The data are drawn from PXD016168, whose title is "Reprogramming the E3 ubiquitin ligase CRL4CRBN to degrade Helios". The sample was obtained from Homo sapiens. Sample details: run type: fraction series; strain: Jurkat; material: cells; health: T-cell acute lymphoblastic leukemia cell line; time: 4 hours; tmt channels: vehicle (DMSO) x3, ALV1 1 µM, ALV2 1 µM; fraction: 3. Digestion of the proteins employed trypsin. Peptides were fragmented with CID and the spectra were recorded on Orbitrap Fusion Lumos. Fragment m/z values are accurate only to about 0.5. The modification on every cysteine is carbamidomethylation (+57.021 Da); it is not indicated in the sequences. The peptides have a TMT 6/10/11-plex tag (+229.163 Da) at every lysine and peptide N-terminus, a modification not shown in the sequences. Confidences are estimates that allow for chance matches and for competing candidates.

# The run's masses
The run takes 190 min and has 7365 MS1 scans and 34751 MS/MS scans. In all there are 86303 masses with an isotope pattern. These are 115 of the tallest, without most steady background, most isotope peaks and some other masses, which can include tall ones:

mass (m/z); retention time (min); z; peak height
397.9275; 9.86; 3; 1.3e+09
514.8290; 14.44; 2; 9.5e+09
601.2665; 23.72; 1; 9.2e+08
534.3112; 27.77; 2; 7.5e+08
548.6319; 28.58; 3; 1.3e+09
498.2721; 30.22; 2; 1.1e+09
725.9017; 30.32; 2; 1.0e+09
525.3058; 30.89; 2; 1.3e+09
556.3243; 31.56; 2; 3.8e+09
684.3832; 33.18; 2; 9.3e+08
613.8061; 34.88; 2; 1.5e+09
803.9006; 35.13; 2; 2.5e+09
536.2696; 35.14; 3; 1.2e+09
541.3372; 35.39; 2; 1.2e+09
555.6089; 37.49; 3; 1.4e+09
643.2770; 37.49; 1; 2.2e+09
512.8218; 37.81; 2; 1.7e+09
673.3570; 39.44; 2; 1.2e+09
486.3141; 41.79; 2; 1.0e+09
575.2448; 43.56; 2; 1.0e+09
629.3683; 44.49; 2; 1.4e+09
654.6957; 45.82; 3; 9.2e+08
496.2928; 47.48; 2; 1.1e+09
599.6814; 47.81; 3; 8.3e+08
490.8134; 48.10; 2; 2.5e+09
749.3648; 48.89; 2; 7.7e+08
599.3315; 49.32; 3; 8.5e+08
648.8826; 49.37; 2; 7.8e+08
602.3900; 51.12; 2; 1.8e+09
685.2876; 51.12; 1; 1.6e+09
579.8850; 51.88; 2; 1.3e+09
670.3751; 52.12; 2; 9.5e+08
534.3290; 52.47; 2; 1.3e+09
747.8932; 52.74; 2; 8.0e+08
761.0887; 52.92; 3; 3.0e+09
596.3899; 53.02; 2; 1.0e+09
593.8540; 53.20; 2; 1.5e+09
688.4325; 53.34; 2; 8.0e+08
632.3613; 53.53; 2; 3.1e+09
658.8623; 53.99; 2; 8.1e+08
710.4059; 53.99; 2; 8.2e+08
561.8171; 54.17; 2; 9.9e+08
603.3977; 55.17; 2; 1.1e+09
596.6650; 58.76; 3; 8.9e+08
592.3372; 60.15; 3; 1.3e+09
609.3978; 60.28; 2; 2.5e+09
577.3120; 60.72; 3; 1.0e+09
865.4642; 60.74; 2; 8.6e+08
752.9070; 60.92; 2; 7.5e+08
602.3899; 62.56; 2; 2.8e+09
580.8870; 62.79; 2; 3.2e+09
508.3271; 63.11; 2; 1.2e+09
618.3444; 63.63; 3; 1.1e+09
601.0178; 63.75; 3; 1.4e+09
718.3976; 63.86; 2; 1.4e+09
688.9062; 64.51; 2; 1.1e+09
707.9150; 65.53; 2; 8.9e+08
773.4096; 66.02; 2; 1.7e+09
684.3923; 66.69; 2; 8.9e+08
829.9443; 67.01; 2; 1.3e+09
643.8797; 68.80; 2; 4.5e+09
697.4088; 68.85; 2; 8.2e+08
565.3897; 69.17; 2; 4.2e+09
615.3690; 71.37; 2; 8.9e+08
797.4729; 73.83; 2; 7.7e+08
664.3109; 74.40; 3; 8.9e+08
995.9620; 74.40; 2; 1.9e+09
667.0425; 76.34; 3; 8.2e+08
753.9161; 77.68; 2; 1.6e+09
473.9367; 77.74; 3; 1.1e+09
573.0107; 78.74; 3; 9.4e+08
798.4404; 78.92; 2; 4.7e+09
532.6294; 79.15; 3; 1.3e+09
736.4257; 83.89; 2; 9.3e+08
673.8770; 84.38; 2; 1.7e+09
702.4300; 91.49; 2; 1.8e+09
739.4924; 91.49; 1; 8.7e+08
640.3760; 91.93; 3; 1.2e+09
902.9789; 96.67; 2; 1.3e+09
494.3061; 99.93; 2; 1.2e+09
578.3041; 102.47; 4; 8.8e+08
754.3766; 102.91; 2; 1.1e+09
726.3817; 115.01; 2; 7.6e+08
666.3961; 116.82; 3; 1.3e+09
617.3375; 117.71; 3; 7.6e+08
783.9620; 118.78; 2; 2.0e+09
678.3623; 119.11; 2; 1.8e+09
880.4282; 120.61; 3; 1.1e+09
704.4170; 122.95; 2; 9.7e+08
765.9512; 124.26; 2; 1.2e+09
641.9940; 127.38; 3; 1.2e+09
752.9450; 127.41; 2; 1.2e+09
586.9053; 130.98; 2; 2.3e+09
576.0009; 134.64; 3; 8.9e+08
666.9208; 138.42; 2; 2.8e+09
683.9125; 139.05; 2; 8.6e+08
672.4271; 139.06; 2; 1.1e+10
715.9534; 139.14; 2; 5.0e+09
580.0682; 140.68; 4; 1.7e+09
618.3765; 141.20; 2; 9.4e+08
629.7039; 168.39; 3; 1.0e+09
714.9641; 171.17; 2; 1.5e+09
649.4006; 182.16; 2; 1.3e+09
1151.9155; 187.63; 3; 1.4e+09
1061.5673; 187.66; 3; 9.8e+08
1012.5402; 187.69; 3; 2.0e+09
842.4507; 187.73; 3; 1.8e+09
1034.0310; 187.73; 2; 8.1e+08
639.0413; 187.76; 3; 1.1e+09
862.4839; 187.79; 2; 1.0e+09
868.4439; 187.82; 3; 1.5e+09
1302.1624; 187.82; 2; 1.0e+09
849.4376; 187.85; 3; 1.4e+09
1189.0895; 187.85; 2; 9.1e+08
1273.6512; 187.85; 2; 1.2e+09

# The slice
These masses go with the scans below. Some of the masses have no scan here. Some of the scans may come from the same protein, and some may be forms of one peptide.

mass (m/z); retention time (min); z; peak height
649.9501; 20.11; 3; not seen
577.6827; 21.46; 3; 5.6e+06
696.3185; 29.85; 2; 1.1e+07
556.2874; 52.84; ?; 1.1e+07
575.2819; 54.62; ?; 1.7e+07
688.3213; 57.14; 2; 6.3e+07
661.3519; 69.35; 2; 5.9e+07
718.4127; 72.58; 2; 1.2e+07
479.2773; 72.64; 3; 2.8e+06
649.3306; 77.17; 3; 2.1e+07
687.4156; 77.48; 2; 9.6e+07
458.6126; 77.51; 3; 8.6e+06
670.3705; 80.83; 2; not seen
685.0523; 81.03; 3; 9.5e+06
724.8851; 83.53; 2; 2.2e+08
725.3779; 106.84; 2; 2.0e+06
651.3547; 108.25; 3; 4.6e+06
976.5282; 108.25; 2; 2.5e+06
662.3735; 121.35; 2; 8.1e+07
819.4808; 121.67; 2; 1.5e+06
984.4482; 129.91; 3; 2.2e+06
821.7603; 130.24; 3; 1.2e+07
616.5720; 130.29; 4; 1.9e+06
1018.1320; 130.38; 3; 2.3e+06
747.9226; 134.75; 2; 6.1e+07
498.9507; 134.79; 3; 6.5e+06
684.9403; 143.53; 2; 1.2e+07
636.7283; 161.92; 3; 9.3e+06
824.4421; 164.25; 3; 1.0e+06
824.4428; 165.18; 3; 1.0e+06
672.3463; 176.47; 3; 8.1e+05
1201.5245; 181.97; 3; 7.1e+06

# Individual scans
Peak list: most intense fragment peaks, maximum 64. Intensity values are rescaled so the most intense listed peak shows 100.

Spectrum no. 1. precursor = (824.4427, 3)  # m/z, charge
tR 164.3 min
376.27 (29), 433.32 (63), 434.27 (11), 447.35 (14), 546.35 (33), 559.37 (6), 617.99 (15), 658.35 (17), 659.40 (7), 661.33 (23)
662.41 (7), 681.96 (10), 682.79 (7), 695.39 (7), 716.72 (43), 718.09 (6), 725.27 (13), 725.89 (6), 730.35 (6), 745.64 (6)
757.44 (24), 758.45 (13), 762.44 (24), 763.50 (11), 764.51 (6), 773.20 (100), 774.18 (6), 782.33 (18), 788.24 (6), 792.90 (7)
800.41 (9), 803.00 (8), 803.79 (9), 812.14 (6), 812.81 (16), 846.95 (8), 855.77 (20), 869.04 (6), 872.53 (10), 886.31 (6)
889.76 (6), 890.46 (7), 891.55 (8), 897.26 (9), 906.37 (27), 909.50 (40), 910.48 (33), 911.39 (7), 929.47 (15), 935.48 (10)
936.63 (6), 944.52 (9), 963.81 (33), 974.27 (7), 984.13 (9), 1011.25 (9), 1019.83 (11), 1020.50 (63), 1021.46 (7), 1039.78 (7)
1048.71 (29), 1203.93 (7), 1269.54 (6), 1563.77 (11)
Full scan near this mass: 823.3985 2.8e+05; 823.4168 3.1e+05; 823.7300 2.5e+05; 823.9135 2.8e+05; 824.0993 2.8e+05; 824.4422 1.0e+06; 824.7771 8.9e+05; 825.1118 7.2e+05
What each peak is:
- 376.27: y1
- 433.32: y2
- 546.35: y3
- 661.33: y4
- 762.44: y5
- 909.50: y6
- 800.41: y12 2+
- 559.37: b3
- 658.35: b4
- 757.44: b5
- 872.53: b6
- 617.99: b9 2+
- 681.96: b10 2+
- 725.27: b11 2+
- 782.33: b12 2+
- 855.77: b13 2+
- 906.37: b14 2+
- 963.81: b15 2+
- 1020.50: b16 2+
- 1048.71: b17 2+
- 891.55: y6-H2O
- 716.72: b11-H2O 2+
- 773.20: b12-H2O 2+
- 1011.25: b16-H2O 2+
- 434.27: y2 isotope
- 659.40: b4 isotope
- 662.41: y4 isotope
- 758.45: b5 isotope
- 763.50: y5 isotope
Best hit: SELVVDSQM[Oxidation]QSIFTDIGK [0.99]

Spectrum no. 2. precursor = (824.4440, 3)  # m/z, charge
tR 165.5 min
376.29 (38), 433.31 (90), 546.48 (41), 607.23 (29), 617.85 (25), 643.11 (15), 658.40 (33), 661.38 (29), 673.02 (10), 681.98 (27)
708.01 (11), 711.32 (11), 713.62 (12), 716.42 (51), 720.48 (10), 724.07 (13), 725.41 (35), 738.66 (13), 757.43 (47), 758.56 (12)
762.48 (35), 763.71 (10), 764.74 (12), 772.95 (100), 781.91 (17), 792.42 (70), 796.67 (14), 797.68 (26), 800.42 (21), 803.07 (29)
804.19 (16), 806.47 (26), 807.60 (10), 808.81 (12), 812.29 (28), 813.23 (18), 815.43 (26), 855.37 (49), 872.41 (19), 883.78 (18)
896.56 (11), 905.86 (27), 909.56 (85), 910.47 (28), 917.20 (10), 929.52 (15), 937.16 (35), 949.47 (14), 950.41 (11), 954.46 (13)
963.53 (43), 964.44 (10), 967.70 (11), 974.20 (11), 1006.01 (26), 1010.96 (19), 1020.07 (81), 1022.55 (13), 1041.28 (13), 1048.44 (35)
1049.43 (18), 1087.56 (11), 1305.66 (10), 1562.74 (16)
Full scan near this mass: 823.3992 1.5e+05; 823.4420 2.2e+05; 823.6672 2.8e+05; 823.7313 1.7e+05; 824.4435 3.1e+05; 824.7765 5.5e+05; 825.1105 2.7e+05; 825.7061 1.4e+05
The same precursor as scan 1. Shared peaks include that scan's b17 2+, y1, y2, y3, y4, y5, y6 and y12 2+.
What each peak is:
- 376.29: y1
- 433.31: y2
- 546.48: y3
- 661.38: y4
- 762.48: y5
- 909.56: y6
- 1022.55: y7
- 800.42: y12 2+
- 658.40: b4
- 757.43: b5
- 872.41: b6
- 1087.56: b8
- 617.85: b9 2+
- 681.98: b10 2+
- 725.41: b11 2+
- 1562.74: b12
- 781.91: b12 2+
- 855.37: b13 2+
- 905.86: b14 2+
- 963.53: b15 2+
- 1020.07: b16 2+
- 1048.44: b17 2+
- 673.02: b10-H2O 2+
- 716.42: b11-H2O 2+
- 772.95: b12-H2O 2+
- 954.46: b15-H2O 2+
- 758.56: b5 isotope
- 910.47: y6 isotope
Best hit: SELVVDSQM[Oxidation]QSIFTDIGK [0.99]

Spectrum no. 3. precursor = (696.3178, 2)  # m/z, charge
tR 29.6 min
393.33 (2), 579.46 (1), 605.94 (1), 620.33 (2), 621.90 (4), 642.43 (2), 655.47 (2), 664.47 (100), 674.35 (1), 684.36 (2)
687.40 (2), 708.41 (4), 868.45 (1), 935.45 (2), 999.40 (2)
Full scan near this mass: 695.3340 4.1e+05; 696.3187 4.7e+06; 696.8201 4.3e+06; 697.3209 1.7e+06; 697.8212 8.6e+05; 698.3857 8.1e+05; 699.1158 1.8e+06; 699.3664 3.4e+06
What each peak is:
- 393.33: b1
- 708.41: b3
- 868.45: b4
Best hit: YWECM[Oxidation]TTR [0.90]

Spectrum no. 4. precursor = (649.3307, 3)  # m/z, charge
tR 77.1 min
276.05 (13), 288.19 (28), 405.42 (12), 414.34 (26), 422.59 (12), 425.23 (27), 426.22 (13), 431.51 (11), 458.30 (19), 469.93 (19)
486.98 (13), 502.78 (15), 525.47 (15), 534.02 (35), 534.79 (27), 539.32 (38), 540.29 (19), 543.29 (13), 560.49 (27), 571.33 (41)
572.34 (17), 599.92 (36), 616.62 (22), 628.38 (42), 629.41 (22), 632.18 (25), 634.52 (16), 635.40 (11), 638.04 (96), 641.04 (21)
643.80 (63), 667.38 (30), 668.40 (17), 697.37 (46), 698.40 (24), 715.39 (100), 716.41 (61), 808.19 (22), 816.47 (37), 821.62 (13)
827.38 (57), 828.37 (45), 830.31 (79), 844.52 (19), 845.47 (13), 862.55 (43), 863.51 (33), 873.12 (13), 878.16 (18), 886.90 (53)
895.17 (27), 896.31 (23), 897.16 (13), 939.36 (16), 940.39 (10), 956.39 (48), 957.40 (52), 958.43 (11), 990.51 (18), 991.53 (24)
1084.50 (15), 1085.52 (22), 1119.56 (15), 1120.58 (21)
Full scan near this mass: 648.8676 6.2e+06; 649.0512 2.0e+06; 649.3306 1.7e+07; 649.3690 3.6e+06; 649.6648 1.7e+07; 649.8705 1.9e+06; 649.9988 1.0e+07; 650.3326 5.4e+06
What each peak is:
- 288.19: y2
- 425.23: y3
- 539.32: y4
- 667.38: y5
- 827.38: y6
- 414.34: y6 2+
- 956.39: y7
- 1084.50: y8
- 616.62: y9 2+
- 458.30: b2
- 571.33: b3
- 628.38: b4
- 715.39: b5
- 862.55: b6
- 990.51: b7
- 1119.56: b8
- 560.49: b8 2+
- 830.31: b12 2+
- 886.90: b13 2+
- 939.36: y7-NH3
- 697.37: b5-H2O
- 844.52: b6-H2O
- 486.98: b7-H2O 2+
- 572.34: b3 isotope
- 629.41: b4 isotope
- 668.40: y5 isotope
- 698.40: b5-H2O isotope
- 845.47: b6-H2O isotope
- 940.39: y7-NH3 isotope
Best hit: DILGSFQECQNHLR [0.99]

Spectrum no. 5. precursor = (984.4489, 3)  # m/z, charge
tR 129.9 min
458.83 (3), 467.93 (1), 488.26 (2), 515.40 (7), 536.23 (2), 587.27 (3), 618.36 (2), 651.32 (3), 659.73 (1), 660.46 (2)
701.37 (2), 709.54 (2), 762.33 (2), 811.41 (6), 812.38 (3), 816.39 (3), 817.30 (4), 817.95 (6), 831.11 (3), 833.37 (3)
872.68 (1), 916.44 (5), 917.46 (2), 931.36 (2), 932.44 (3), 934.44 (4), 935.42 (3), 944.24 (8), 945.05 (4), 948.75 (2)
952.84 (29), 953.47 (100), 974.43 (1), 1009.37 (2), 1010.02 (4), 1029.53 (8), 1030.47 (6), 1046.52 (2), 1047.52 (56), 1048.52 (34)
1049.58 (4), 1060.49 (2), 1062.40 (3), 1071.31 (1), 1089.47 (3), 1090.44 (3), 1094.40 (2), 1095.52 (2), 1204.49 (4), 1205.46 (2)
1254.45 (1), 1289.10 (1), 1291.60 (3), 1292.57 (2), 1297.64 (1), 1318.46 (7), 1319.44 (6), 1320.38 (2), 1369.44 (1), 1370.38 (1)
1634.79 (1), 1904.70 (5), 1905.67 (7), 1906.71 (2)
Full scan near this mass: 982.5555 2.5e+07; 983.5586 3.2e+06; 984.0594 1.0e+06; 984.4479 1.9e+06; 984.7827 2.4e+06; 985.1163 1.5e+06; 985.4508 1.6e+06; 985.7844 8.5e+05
What each peak is:
- 536.23: y2
- 651.32: y3
- 811.41: y4
- 974.43: y5
- 1089.47: y6
- 1204.49: y7
- 1318.46: y8
- 831.11: y11 2+
- 1904.70: y13
- 952.84: y13 2+
- 1095.52: y16 2+
- 762.33: b5
- 833.37: b6
- 934.44: b7
- 1047.52: b8
- 1291.60: b10
- 916.44: b7-H2O
- 1029.53: b8-H2O
- 944.24: y13-H2O 2+ or y13-NH3 2+
- 812.38: y4 isotope
- 917.46: b7-H2O isotope
- 1030.47: b8-H2O isotope
- 1048.52: b8 isotope
- 1090.44: y6 isotope
- 1205.46: y7 isotope
- 1292.57: b10 isotope
- 1319.44: y8 isotope
Best hit: CLDGSATIPFDQVNDDYCDCK [0.99]

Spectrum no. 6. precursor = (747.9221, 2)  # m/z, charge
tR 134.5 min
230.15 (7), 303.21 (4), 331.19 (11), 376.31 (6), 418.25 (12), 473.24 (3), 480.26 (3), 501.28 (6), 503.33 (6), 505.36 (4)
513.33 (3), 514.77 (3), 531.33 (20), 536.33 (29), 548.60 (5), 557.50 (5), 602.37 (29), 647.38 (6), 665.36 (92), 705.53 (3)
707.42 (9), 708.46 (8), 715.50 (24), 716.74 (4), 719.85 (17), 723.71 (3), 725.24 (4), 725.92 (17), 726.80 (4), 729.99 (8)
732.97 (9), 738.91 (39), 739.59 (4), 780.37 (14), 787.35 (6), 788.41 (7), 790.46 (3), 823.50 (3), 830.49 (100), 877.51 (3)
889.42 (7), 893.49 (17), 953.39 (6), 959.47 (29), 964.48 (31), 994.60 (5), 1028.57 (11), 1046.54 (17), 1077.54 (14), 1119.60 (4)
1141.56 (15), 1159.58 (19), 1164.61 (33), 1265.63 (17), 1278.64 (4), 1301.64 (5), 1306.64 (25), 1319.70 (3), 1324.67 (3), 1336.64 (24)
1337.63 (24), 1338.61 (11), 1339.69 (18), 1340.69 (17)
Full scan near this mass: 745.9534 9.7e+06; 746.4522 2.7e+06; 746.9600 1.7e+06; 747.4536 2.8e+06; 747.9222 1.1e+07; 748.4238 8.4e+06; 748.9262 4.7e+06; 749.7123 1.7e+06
What each peak is:
- 536.33: y4
- 665.36: y5
- 780.37: y6
- 893.49: y7
- 964.48: y8
- 1077.54: y9
- 1164.61: y10
- 331.19: b1
- 418.25: b2
- 531.33: b3
- 602.37: b4
- 715.50: b5
- 830.49: b6
- 959.47: b7
- 1046.54: b8
- 1159.58: b9
- 1306.64: b10
- 647.38: y5-H2O
- 513.33: b3-H2O
- 1028.57: b8-H2O
- 1141.56: b9-H2O
- 303.21: a1
- 503.33: a3
- 1278.64: a10
- 738.91: parent-H2O 2+
Best hit: TSLALDESLFR[Methyl] [0.90]

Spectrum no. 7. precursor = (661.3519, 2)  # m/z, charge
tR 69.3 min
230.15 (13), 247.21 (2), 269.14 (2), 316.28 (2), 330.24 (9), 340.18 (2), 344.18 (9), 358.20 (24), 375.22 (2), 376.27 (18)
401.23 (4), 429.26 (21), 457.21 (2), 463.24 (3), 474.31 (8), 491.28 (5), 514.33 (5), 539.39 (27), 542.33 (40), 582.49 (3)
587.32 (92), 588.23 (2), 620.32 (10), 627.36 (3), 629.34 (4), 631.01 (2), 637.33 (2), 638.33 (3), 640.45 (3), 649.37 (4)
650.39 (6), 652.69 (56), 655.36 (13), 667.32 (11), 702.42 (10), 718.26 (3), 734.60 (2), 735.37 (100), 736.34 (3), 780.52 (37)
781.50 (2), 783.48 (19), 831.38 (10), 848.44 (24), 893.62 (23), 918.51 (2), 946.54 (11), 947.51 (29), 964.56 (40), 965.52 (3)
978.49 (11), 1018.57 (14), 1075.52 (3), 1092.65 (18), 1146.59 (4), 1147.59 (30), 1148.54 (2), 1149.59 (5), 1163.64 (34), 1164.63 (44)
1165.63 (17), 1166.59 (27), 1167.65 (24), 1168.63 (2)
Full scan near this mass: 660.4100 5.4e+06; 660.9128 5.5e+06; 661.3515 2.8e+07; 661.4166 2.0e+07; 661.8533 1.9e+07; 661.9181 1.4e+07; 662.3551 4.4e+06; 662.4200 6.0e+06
What each peak is:
- 375.22: y3
- 587.32: y5
- 702.42: y6
- 831.38: y7
- 978.49: y8
- 344.18: b1
- 491.28: b2
- 620.32: b3
- 735.37: b4
- 848.44: b5
- 947.51: b6
- 1018.57: b7
- 1147.59: b8
- 358.20: y3-NH3
- 457.21: y4-NH3
- 718.26: b4-NH3
- 316.28: a1
- 463.24: a2
- 474.31: y4 or b2-NH3
- 652.69: parent-H2O 2+
- 588.23: y5 isotope
- 736.34: b4 isotope
- 1148.54: b8 isotope
Best hit: NFEDIVAER [0.99]

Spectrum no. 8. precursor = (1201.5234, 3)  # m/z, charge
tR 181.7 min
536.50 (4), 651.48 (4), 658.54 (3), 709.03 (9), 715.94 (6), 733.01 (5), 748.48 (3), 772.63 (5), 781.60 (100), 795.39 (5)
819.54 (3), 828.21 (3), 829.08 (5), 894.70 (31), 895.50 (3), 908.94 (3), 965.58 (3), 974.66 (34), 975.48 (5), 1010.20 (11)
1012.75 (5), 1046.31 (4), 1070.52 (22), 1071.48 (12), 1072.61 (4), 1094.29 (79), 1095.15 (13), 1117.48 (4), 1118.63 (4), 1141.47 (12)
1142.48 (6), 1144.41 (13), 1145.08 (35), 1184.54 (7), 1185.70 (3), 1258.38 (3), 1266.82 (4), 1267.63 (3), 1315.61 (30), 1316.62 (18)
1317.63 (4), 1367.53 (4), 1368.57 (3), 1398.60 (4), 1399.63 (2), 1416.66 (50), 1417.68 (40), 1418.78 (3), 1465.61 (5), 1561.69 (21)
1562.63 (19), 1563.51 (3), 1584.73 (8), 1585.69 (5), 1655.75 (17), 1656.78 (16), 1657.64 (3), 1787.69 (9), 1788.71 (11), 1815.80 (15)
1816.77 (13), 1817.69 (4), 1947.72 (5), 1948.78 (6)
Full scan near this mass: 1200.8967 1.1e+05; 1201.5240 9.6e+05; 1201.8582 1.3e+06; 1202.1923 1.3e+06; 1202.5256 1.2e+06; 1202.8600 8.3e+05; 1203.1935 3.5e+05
What each peak is:
- 1070.52: y9
- 1141.47: y10
- 1367.53: y12
- 733.01: y13 2+
- 1561.69: y14
- 781.60: y14 2+
- 1787.69: y16
- 894.70: y16 2+
- 1947.72: y17
- 974.66: y17 2+
- 1010.20: y18 2+
- 1094.29: y20 2+
- 1144.41: y21 2+
- 795.39: b4
- 1184.54: b7
- 1416.66: b9
- 709.03: b9 2+
- 1584.73: b11
- 1655.75: b12
- 1815.80: b13
- 1118.63: b17 2+
- 965.58: y17-H2O 2+
- 1398.60: b9-H2O
- 1315.61: b8 or b21 2+
- 1142.48: y10 isotope
- 1185.70: b7 isotope
- 1368.57: y12 isotope
- 1399.63: b9-H2O isotope
- 1417.68: b9 isotope
- 1562.63: y14 isotope
- 1585.69: b11 isotope
- 1656.78: b12 isotope
- 1788.71: y16 isotope
- 1816.77: b13 isotope
- 1948.78: y17 isotope
Best hit: CEYLM[Oxidation]ELMTPAACPEPPPEAPTEDDHDEL [0.90]

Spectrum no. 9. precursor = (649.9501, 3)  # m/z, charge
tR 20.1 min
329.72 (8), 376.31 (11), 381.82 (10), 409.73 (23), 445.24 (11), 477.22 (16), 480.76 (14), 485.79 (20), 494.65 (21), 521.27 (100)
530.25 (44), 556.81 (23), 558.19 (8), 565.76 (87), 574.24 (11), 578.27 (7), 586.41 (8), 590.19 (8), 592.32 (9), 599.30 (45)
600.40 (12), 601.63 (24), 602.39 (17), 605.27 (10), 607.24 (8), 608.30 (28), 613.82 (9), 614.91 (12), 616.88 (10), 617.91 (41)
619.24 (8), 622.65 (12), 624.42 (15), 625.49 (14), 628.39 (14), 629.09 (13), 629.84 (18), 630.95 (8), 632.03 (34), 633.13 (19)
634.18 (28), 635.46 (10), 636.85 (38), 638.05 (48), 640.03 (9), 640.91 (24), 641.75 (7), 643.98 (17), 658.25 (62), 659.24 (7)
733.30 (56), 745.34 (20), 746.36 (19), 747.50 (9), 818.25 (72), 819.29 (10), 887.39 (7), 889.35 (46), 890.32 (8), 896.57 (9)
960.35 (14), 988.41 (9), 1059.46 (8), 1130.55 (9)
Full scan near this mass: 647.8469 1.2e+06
What each peak is:
- 658.25: y6
- 329.72: y6 2+
- 818.25: y7
- 409.73: y7 2+
- 889.35: y8
- 445.24: y8 2+
- 960.35: y9
- 480.76: y9 2+
- 608.30: y12 2+
- 733.30: b5
- 887.39: b7
- 988.41: b8
- 494.65: b8 2+
- 1059.46: b9
- 530.25: b9 2+
- 1130.55: b10
- 565.76: b10 2+
- 485.79: b8-H2O 2+
- 521.27: b9-H2O 2+
- 556.81: b10-H2O 2+
- 636.85: b11-H2O 2+
- 643.98: parent-H2O 3+
- 659.24: y6 isotope
- 819.29: y7 isotope
- 890.32: y8 isotope
Best hit: DGSDEPGTAACPNGSFH [0.90]

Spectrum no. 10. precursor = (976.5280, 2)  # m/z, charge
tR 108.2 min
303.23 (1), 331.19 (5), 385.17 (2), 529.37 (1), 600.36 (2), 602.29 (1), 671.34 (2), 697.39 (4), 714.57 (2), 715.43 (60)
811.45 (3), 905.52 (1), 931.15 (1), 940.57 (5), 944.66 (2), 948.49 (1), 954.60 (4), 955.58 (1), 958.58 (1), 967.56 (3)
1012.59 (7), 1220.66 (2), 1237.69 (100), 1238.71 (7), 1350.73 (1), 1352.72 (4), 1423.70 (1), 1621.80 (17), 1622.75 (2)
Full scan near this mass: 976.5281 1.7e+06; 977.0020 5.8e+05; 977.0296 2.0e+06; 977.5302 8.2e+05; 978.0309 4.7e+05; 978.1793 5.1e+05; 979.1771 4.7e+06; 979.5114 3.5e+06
What each peak is:
- 602.29: y5
- 1012.59: y9
- 1237.69: y11
- 1352.72: y12
- 1423.70: y13
- 1621.80: y15
- 331.19: b1
- 529.37: b3
- 600.36: b4
- 940.57: b7
- 1350.73: b11
- 303.23: a1
- 715.43: y6 or b5
- 967.56: parent-H2O 2+
- 1238.71: y11 isotope
- 1622.75: y15 isotope
Best hit: TPTADPQPSLLCGPLR [0.99]

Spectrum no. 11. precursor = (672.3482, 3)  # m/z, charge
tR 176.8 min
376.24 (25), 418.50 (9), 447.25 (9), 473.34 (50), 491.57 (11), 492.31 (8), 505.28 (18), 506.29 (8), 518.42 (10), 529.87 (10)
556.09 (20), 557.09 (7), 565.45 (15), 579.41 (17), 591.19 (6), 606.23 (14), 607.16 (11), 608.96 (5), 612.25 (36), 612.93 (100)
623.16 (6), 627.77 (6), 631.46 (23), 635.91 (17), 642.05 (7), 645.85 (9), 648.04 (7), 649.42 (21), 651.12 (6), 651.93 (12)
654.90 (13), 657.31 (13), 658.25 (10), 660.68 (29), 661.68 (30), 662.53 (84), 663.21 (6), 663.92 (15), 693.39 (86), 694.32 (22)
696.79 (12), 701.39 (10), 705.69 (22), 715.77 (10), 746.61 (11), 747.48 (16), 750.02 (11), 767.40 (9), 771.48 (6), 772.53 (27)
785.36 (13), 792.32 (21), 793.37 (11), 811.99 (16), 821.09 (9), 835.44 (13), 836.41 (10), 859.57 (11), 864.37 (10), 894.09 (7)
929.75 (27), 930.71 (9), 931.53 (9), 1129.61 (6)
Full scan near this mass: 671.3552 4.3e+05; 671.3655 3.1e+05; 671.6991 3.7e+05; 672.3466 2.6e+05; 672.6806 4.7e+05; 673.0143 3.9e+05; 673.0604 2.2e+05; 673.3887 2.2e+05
What each peak is:
- 376.24: y3
- 505.28: y4
- 606.23: y5
- 693.39: y6
- 835.44: b5
- 556.09: b7 2+
- 612.25: b8 2+
- 661.68: b9 2+
- 705.69: b10 2+
- 506.29: y4 isotope
- 694.32: y6 isotope
Best hit: GQFCIFQLVSTESNR [0.90]

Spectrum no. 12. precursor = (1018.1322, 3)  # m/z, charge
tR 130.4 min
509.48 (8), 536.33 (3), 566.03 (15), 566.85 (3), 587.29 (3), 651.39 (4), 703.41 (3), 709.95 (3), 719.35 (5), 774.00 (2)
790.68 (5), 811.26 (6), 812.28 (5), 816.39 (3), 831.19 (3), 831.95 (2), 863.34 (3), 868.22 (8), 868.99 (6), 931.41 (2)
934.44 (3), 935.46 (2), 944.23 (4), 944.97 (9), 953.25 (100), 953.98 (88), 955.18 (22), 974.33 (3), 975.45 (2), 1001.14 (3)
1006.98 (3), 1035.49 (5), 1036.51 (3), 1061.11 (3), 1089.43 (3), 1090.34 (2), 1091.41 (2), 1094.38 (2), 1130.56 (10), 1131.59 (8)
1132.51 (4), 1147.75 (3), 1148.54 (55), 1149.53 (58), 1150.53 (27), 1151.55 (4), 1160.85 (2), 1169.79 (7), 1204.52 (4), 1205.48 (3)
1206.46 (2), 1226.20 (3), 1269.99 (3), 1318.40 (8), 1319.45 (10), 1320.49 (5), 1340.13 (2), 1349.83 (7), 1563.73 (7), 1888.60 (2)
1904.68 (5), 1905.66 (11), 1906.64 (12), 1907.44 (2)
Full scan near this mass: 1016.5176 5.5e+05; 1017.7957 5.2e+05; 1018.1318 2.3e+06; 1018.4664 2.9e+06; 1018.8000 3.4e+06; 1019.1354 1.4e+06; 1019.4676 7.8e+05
Against scan 5, this peptide measures about 101.05 Da heavier. Shared peaks include that scan's y3, y4, y5, y6, y7, y8, y13 and y13 2+. Moved by the same mass: that scan's b5 to 863.34 (b6 here), b6 to 934.44 (b7 here), b7 to 1035.49 (b8 here), b8 to 1148.54 (b9 here).
What each peak is:
- 651.39: y3
- 811.26: y4
- 974.33: y5
- 1089.43: y6
- 1204.52: y7
- 1318.40: y8
- 1904.68: y13
- 953.25: y13 2+
- 719.35: b4
- 863.34: b6
- 934.44: b7
- 1035.49: b8
- 1148.54: b9
- 1130.56: b9-H2O or y17-NH3 2+
- 1036.51: b8 isotope
- 1205.48: y7 isotope
Best hit: TCLDGSATIPFDQVNDDYCDCK [0.99]

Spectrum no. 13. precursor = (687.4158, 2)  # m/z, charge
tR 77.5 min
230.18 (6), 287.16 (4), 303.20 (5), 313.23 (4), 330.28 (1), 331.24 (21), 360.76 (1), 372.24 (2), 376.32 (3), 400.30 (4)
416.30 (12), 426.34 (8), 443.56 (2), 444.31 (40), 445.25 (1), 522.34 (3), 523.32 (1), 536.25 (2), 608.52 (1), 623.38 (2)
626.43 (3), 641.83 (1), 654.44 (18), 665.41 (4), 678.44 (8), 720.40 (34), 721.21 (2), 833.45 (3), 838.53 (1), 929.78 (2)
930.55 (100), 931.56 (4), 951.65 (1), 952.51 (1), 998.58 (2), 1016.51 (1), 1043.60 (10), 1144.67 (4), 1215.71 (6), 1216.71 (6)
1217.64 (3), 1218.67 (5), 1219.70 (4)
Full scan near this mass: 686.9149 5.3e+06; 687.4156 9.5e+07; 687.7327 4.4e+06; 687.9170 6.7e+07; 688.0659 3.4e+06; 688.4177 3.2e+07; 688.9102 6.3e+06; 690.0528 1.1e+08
What each peak is:
- 376.32: y1
- 536.25: y2
- 623.38: y3
- 720.40: y4
- 833.45: y5
- 930.55: y6
- 1043.60: y7
- 522.34: y7 2+
- 331.24: b1
- 444.31: b2
- 654.44: b4
- 838.53: b6
- 998.58: b7
- 426.34: b2-H2O
- 303.20: a1
- 416.30: a2
- 626.43: a4
- 678.44: parent-H2O 2+
- 445.25: b2 isotope
- 721.21: y4 isotope
- 931.56: y6 isotope
Best hit: TIPLPSCK [0.99]

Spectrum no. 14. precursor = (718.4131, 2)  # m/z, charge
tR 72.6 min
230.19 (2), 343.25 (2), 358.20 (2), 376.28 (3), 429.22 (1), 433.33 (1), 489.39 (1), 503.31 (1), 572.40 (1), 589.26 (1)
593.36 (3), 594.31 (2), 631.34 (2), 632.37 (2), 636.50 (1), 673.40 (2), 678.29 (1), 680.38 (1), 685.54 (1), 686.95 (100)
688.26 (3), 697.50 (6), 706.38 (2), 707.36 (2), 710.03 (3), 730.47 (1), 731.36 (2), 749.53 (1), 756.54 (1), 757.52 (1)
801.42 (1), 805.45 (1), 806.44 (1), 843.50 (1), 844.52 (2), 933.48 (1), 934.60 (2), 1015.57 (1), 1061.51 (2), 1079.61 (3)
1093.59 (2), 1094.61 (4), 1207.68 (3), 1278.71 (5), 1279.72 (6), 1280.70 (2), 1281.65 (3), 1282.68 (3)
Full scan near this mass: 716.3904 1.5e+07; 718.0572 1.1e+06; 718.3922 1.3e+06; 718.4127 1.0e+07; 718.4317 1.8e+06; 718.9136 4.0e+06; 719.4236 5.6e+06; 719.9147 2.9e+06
What each peak is:
- 376.28: y1
- 593.36: y3
- 706.38: y4
- 631.34: b4
Best hit: LCGAVICGK [0.90]

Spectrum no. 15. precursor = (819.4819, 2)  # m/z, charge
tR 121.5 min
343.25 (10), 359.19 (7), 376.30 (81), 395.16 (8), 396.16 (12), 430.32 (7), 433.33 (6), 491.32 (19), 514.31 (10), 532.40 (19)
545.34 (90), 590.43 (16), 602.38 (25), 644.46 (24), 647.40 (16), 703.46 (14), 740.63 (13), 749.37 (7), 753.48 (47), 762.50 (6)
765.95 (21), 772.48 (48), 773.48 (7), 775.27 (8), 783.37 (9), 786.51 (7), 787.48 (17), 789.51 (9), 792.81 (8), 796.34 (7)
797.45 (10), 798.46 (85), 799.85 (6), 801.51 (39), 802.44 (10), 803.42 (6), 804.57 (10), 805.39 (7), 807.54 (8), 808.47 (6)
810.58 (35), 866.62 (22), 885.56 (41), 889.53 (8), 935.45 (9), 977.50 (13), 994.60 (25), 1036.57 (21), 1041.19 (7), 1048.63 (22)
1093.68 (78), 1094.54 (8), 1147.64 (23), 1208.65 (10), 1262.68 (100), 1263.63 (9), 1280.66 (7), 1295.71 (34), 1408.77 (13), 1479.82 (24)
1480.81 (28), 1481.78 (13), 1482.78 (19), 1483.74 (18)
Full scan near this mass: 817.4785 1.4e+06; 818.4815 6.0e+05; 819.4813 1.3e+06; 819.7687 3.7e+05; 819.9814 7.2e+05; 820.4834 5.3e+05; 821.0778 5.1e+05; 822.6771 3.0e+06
What each peak is:
- 376.30: y1
- 491.32: y2
- 590.43: y3
- 753.48: y4
- 866.62: y5
- 994.60: y6
- 1093.68: y7
- 1208.65: y8
- 1295.71: y9
- 343.25: b1
- 430.32: b2
- 545.34: b3
- 644.46: b4
- 772.48: b5
- 885.56: b6
- 1048.63: b7
- 1147.64: b8
- 1262.68: b9
- 359.19: y1-NH3
- 977.50: y6-NH3
- 810.58: parent-H2O 2+
- 773.48: b5 isotope
- 1094.54: y7 isotope
- 1263.63: b9 isotope
Best hit: LSDVQIYVDK [0.99]

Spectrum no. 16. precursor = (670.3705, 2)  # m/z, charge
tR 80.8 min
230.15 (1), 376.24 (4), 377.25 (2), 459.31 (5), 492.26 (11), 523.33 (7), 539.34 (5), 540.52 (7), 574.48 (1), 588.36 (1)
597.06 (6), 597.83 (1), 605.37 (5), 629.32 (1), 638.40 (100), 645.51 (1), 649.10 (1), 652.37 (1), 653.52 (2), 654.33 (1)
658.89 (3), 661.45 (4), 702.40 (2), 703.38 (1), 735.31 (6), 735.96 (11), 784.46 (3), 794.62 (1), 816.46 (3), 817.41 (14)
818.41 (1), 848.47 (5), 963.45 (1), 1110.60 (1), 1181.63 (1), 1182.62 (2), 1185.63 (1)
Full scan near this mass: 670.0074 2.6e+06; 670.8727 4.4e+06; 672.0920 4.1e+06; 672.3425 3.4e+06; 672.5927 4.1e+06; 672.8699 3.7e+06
What each peak is:
- 376.24: y1
- 523.33: y2
- 638.40: y3
- 735.31: y4
- 848.47: y5
- 492.26: b2
- 605.37: b3
- 702.40: b4
- 817.41: b5
- 661.45: parent-H2O 2+
- 818.41: b5 isotope
Best hit: FDLPDM[Oxidation]K [0.99]

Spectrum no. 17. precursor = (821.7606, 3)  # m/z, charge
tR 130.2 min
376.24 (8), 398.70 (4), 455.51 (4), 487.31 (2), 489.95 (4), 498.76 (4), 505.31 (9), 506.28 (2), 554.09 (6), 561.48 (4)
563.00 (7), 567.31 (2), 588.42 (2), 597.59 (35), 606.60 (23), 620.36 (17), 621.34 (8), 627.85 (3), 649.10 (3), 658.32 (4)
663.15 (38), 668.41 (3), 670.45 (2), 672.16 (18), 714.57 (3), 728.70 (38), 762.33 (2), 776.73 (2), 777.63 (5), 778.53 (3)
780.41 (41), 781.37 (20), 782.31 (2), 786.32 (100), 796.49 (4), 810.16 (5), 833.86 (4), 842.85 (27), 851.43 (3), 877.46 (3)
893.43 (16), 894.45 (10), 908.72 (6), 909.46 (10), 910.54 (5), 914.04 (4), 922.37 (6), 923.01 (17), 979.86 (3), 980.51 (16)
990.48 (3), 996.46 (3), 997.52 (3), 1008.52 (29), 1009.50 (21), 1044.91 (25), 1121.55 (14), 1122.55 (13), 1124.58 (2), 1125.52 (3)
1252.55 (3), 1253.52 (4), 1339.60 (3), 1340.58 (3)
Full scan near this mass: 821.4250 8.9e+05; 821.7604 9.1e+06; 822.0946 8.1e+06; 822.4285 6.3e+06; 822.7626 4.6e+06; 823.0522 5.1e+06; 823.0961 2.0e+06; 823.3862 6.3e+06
What each peak is:
- 376.24: y1
- 505.31: y2
- 620.36: y3
- 780.41: y4
- 893.43: y5
- 1008.52: y6
- 1121.55: y7
- 1252.55: y8
- 1339.60: y9
- 670.45: y9 2+
- 567.31: b3
- 668.41: b4
- 796.49: b5
- 398.70: b5 2+
- 909.46: b6
- 498.76: b7 2+
- 1124.58: b8
- 563.00: b8 2+
- 606.60: b9 2+
- 672.16: b10 2+
- 728.70: b11 2+
- 786.32: b12 2+
- 842.85: b13 2+
- 922.37: b14 2+
- 1044.91: b16 2+
- 487.31: y2-H2O
- 762.33: y4-H2O
- 990.48: y6-H2O
- 597.59: b9-H2O 2+
- 506.28: y2 isotope
- 621.34: y3 isotope
- 781.37: y4 isotope
- 894.45: y5 isotope
- 910.54: b6 isotope
- 1009.50: y6 isotope
Best hit: HSLTQISQSMLDLCDEK [0.99]

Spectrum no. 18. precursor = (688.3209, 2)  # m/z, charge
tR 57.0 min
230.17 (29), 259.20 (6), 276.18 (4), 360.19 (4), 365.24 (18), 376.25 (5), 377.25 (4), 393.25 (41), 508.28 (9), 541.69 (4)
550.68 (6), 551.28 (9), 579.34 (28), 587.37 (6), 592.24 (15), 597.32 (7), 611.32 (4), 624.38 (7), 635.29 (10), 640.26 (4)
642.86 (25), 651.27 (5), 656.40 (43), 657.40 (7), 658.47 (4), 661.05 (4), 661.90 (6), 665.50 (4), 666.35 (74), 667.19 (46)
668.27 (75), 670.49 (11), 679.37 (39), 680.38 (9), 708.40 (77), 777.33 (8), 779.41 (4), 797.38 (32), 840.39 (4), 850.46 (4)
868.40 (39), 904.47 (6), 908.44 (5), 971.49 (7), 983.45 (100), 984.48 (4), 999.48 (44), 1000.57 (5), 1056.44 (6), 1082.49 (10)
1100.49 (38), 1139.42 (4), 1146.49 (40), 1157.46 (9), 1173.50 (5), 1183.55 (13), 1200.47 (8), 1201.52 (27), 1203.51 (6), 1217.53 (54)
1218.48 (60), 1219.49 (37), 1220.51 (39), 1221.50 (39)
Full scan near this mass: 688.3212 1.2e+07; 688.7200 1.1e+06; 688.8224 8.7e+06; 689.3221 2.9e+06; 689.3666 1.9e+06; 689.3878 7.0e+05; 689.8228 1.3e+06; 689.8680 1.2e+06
Against scan 3, the neutral mass is about 15.99 Da lighter. Shared peaks include that scan's b1, b3 and b4.
What each peak is:
- 276.18: y2
- 377.25: y3
- 508.28: y4
- 668.27: y5
- 797.38: y6
- 983.45: y7
- 393.25: b1
- 579.34: b2
- 708.40: b3
- 868.40: b4
- 999.48: b5
- 1100.49: b6
- 1201.52: b7
- 259.20: y2-NH3
- 360.19: y3-NH3
- 651.27: y5-NH3
- 779.41: y6-H2O
- 850.46: b4-H2O
- 1082.49: b6-H2O
- 1183.55: b7-H2O
- 365.24: a1
- 551.28: a2
- 840.39: a4
- 971.49: a5
- 1173.50: a7
- 679.37: parent-H2O 2+
- 984.48: y7 isotope
- 1000.57: b5 isotope
Best hit: YWECMTTR [0.99]

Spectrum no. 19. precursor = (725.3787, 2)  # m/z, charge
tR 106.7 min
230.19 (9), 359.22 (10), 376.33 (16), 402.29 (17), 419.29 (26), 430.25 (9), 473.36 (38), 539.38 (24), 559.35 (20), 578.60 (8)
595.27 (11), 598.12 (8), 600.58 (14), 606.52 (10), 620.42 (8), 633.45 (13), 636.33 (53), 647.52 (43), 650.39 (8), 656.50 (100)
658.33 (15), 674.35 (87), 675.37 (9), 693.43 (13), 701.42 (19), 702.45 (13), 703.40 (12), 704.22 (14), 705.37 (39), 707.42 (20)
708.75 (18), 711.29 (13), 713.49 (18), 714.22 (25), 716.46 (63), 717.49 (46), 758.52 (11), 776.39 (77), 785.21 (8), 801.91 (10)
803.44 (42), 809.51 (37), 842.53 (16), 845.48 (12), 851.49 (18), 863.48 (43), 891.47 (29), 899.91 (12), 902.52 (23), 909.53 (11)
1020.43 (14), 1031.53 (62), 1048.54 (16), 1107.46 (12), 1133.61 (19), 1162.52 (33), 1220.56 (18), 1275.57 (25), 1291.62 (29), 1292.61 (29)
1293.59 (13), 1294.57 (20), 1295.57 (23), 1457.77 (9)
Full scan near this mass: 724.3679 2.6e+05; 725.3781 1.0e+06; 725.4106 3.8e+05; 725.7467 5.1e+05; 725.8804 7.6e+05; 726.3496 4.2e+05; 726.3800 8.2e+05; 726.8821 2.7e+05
What each peak is:
- 419.29: y3
- 647.52: y5
- 776.39: y6
- 891.47: y7
- 1020.43: y8
- 1133.61: y9
- 430.25: b2
- 559.35: b3
- 674.35: b4
- 803.44: b5
- 902.52: b6
- 1031.53: b7
- 1162.52: b8
- 1275.57: b9
- 402.29: a2 or y3-NH3
- 716.46: parent-H2O 2+
- 675.37: b4 isotope
Best hit: SLEDQ[Deamidated]VEMLR [0.99]

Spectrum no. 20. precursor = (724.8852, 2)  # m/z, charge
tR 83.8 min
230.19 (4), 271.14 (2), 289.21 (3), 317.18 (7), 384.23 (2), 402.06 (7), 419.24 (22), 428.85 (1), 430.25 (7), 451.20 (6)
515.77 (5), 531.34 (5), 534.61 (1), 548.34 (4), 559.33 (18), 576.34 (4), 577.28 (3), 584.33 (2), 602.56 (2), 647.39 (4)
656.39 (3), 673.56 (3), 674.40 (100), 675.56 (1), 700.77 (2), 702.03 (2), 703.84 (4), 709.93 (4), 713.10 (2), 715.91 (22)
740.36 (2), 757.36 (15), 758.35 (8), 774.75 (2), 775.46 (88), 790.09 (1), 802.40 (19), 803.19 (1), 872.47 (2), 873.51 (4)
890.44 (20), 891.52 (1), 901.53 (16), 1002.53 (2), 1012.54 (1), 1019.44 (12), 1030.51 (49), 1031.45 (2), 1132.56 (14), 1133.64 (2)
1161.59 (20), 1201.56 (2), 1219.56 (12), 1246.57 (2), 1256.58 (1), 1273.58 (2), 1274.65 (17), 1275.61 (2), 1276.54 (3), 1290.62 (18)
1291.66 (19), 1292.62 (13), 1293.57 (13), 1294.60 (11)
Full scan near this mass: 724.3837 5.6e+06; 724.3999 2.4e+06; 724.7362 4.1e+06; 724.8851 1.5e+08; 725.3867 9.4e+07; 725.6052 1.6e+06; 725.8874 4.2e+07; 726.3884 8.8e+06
Compared with scan 19, the neutral mass is about 0.99 Da lighter. Shared peaks include that scan's b2, b3, b4, y3 and y5.
What each peak is:
- 419.24: y3
- 548.34: y4
- 647.39: y5
- 775.46: y6
- 890.44: y7
- 1019.44: y8
- 1132.56: y9
- 317.18: b1
- 430.25: b2
- 559.33: b3
- 674.40: b4
- 802.40: b5
- 901.53: b6
- 1030.51: b7
- 1161.59: b8
- 1274.65: b9
- 757.36: y6-H2O
- 872.47: y7-H2O
- 656.39: b4-H2O
- 1012.54: b7-H2O
- 289.21: a1
- 1246.57: a9
- 715.91: parent-H2O 2+
- 675.56: b4 isotope
- 891.52: y7 isotope
- 1031.45: b7 isotope
- 1133.64: y9 isotope
- 1275.61: b9 isotope
Best hit: SLEDQVEMLR [0.99]

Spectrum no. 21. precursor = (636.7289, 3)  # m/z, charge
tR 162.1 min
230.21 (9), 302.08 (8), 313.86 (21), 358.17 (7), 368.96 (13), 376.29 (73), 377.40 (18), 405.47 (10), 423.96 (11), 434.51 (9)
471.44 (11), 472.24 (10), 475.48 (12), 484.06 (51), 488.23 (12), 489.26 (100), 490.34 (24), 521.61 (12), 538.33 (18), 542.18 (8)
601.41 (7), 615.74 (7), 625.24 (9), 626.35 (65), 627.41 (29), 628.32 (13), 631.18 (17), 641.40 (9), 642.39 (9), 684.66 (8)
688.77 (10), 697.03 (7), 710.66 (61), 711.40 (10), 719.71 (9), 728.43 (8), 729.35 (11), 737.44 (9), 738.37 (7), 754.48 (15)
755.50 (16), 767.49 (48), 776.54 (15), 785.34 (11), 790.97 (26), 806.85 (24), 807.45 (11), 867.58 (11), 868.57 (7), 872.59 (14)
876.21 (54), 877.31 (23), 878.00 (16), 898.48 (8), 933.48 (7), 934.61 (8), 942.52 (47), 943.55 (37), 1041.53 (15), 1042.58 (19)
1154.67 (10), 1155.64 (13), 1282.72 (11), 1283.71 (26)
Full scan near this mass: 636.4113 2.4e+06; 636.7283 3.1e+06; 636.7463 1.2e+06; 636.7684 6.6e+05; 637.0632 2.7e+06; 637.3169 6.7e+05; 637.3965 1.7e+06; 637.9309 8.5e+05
What each peak is:
- 376.29: y1
- 489.26: y2
- 626.35: y3
- 313.86: y3 2+
- 754.48: y4
- 867.58: y5
- 434.51: y5 2+
- 484.06: y6 2+
- 719.71: y11 2+
- 358.17: b1
- 641.40: b4
- 728.43: b5
- 942.52: b7
- 1041.53: b8
- 521.61: b8 2+
- 1154.67: b9
- 1282.72: b10
- 710.66: b11 2+
- 737.44: y4-NH3
- 711.40: b5-NH3
- 377.40: y1 isotope
- 490.34: y2 isotope
- 627.41: y3 isotope
- 868.57: y5 isotope
Best hit: QLGLSVDVLQHLK [0.99]

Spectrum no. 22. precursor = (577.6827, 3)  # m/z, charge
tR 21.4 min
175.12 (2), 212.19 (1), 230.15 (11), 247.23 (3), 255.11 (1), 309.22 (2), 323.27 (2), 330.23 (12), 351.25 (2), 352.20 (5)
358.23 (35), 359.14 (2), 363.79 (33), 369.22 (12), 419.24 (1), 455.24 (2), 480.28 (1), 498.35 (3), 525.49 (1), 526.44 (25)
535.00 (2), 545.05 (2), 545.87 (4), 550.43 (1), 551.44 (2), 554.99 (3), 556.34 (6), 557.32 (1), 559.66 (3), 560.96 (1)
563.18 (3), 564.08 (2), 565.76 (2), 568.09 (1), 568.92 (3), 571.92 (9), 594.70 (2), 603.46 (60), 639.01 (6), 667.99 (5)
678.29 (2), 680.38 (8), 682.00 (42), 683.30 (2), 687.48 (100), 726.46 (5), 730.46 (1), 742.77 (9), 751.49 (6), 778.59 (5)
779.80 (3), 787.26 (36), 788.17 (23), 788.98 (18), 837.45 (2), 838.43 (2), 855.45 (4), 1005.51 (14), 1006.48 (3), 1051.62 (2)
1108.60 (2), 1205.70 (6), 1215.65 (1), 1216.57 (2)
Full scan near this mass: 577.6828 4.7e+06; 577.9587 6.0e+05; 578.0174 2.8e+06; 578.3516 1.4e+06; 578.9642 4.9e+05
What each peak is:
- 369.22: y3
- 726.46: y4
- 363.79: y4 2+
- 855.45: y5
- 1051.62: y7
- 1108.60: y8
- 554.99: y8 2+
- 1205.70: y9
- 603.46: y9 2+
- 639.01: y10 2+
- 687.48: y11 2+
- 358.23: b1
- 455.24: b2
- 680.38: b5
- 1005.51: b8
- 682.00: b9 2+
- 352.20: y3-NH3
- 837.45: y5-H2O
- 545.87: y8-H2O 2+
- 330.23: a1
- 498.35: a3
- 526.44: y7 2+ or b3
- 571.92: parent-H2O 3+
- 359.14: b1 isotope
- 1006.48: b8 isotope
Best hit: QPAPGPVEKPPR [0.99]

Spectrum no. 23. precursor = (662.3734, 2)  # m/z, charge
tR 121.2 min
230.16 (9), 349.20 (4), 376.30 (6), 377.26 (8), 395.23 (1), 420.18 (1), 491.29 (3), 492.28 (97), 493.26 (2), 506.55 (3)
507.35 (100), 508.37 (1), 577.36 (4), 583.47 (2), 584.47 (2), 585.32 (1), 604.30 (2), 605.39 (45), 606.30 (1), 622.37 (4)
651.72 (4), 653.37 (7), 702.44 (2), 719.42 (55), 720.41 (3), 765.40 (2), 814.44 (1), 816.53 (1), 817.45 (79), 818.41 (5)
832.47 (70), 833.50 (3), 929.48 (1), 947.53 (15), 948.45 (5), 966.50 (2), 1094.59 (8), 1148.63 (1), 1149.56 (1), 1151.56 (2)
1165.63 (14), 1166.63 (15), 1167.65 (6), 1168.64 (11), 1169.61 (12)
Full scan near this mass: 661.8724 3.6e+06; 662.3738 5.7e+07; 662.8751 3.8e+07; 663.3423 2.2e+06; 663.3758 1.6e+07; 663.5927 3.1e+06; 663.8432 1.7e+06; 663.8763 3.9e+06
Compared with scan 16, this peptide measures about 15.99 Da lighter. Shared peaks include scan 16's b2, b3, b5 and y1. Moved by the same mass: scan 16's y2 to 507.35, y3 to 622.37, y4 to 719.42, y5 to 832.47.
What each peak is:
- 376.30: y1
- 507.35: y2
- 622.37: y3
- 719.42: y4
- 832.47: y5
- 947.53: y6
- 377.26: b1
- 492.28: b2
- 605.39: b3
- 817.45: b5
- 948.45: b6
- 929.48: y6-H2O
- 349.20: a1
- 577.36: a3
- 653.37: parent-H2O 2+
- 493.26: b2 isotope
- 508.37: y2 isotope
- 606.30: b3 isotope
- 720.41: y4 isotope
- 818.41: b5 isotope
- 833.50: y5 isotope
Best hit: FDLPDMK [0.99]

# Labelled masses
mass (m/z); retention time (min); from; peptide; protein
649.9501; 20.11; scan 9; DGSDEPGTAACPNGSFH; PRKCSH
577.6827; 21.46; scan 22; QPAPGPVEKPPR; TERF2
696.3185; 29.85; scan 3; YWECM[Oxidation]TTR; ASH2L
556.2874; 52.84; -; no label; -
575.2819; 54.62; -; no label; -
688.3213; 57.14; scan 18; YWECMTTR; ASH2L
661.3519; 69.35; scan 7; NFEDIVAER; CWF19L2
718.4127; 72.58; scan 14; LCGAVICGK; FGD3
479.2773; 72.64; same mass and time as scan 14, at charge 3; LCGAVICGK; FGD3
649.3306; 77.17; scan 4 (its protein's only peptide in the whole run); DILGSFQECQNHLR; ZNF654 (rests on one peptide)
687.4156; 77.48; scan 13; TIPLPSCK; FGD3
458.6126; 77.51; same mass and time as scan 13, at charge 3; TIPLPSCK; FGD3
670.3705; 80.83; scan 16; FDLPDM[Oxidation]K; EIF2AK2
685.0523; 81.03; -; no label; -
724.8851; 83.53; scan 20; SLEDQVEMLR; PRKCSH
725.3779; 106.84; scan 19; SLEDQ[Deamidated]VEMLR; PRKCSH
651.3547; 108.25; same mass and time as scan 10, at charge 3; TPTADPQPSLLCGPLR; FGD3
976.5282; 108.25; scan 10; TPTADPQPSLLCGPLR; FGD3
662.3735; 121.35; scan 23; FDLPDMK; EIF2AK2
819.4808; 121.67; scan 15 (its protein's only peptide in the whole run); LSDVQIYVDK; IFIT2 (rests on one peptide)
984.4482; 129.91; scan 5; CLDGSATIPFDQVNDDYCDCK; PRKCSH
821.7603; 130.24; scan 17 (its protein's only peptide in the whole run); HSLTQISQSMLDLCDEK; TAF1L (or a close relative) (rests on one peptide)
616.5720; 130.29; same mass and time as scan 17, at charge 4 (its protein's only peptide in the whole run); HSLTQISQSMLDLCDEK; TAF1L (or a close relative) (rests on one peptide)
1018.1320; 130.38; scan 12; TCLDGSATIPFDQVNDDYCDCK; PRKCSH
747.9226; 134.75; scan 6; TSLALDESLFR[Methyl]; PABPN1 (or a close relative)
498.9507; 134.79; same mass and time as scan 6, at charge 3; TSLALDESLFR[Methyl]; PABPN1 (or a close relative)
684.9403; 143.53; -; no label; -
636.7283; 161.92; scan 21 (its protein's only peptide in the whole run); QLGLSVDVLQHLK; YAE1 (rests on one peptide)
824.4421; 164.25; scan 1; SELVVDSQM[Oxidation]QSIFTDIGK; NUP160
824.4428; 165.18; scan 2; SELVVDSQM[Oxidation]QSIFTDIGK; NUP160
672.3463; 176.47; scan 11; GQFCIFQLVSTESNR; NUP160
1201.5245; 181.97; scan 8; CEYLM[Oxidation]ELMTPAACPEPPPEAPTEDDHDEL; PRKCSH

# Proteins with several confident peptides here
- Scans 1, 2 and 11: 2 peptides of Nuclear pore complex protein Nup160 (NUP160, Q12769). These scans cover residues 175-192 and 366-380 of its 1436 residues.
- Scans 5, 8, 9, 12, 19 and 20: 5 peptides of Glucosidase 2 subunit beta (PRKCSH, P14314). These scans cover residues 38-76, 168-177 and 500-528 of its 528 residues.
- Scans 10, 13 and 14: 3 peptides of FYVE, RhoGEF and PH domain-containing protein 3 (FGD3, Q5JSP0). These scans cover residues 557-565, 597-612 and 649-656 of its 725 residues.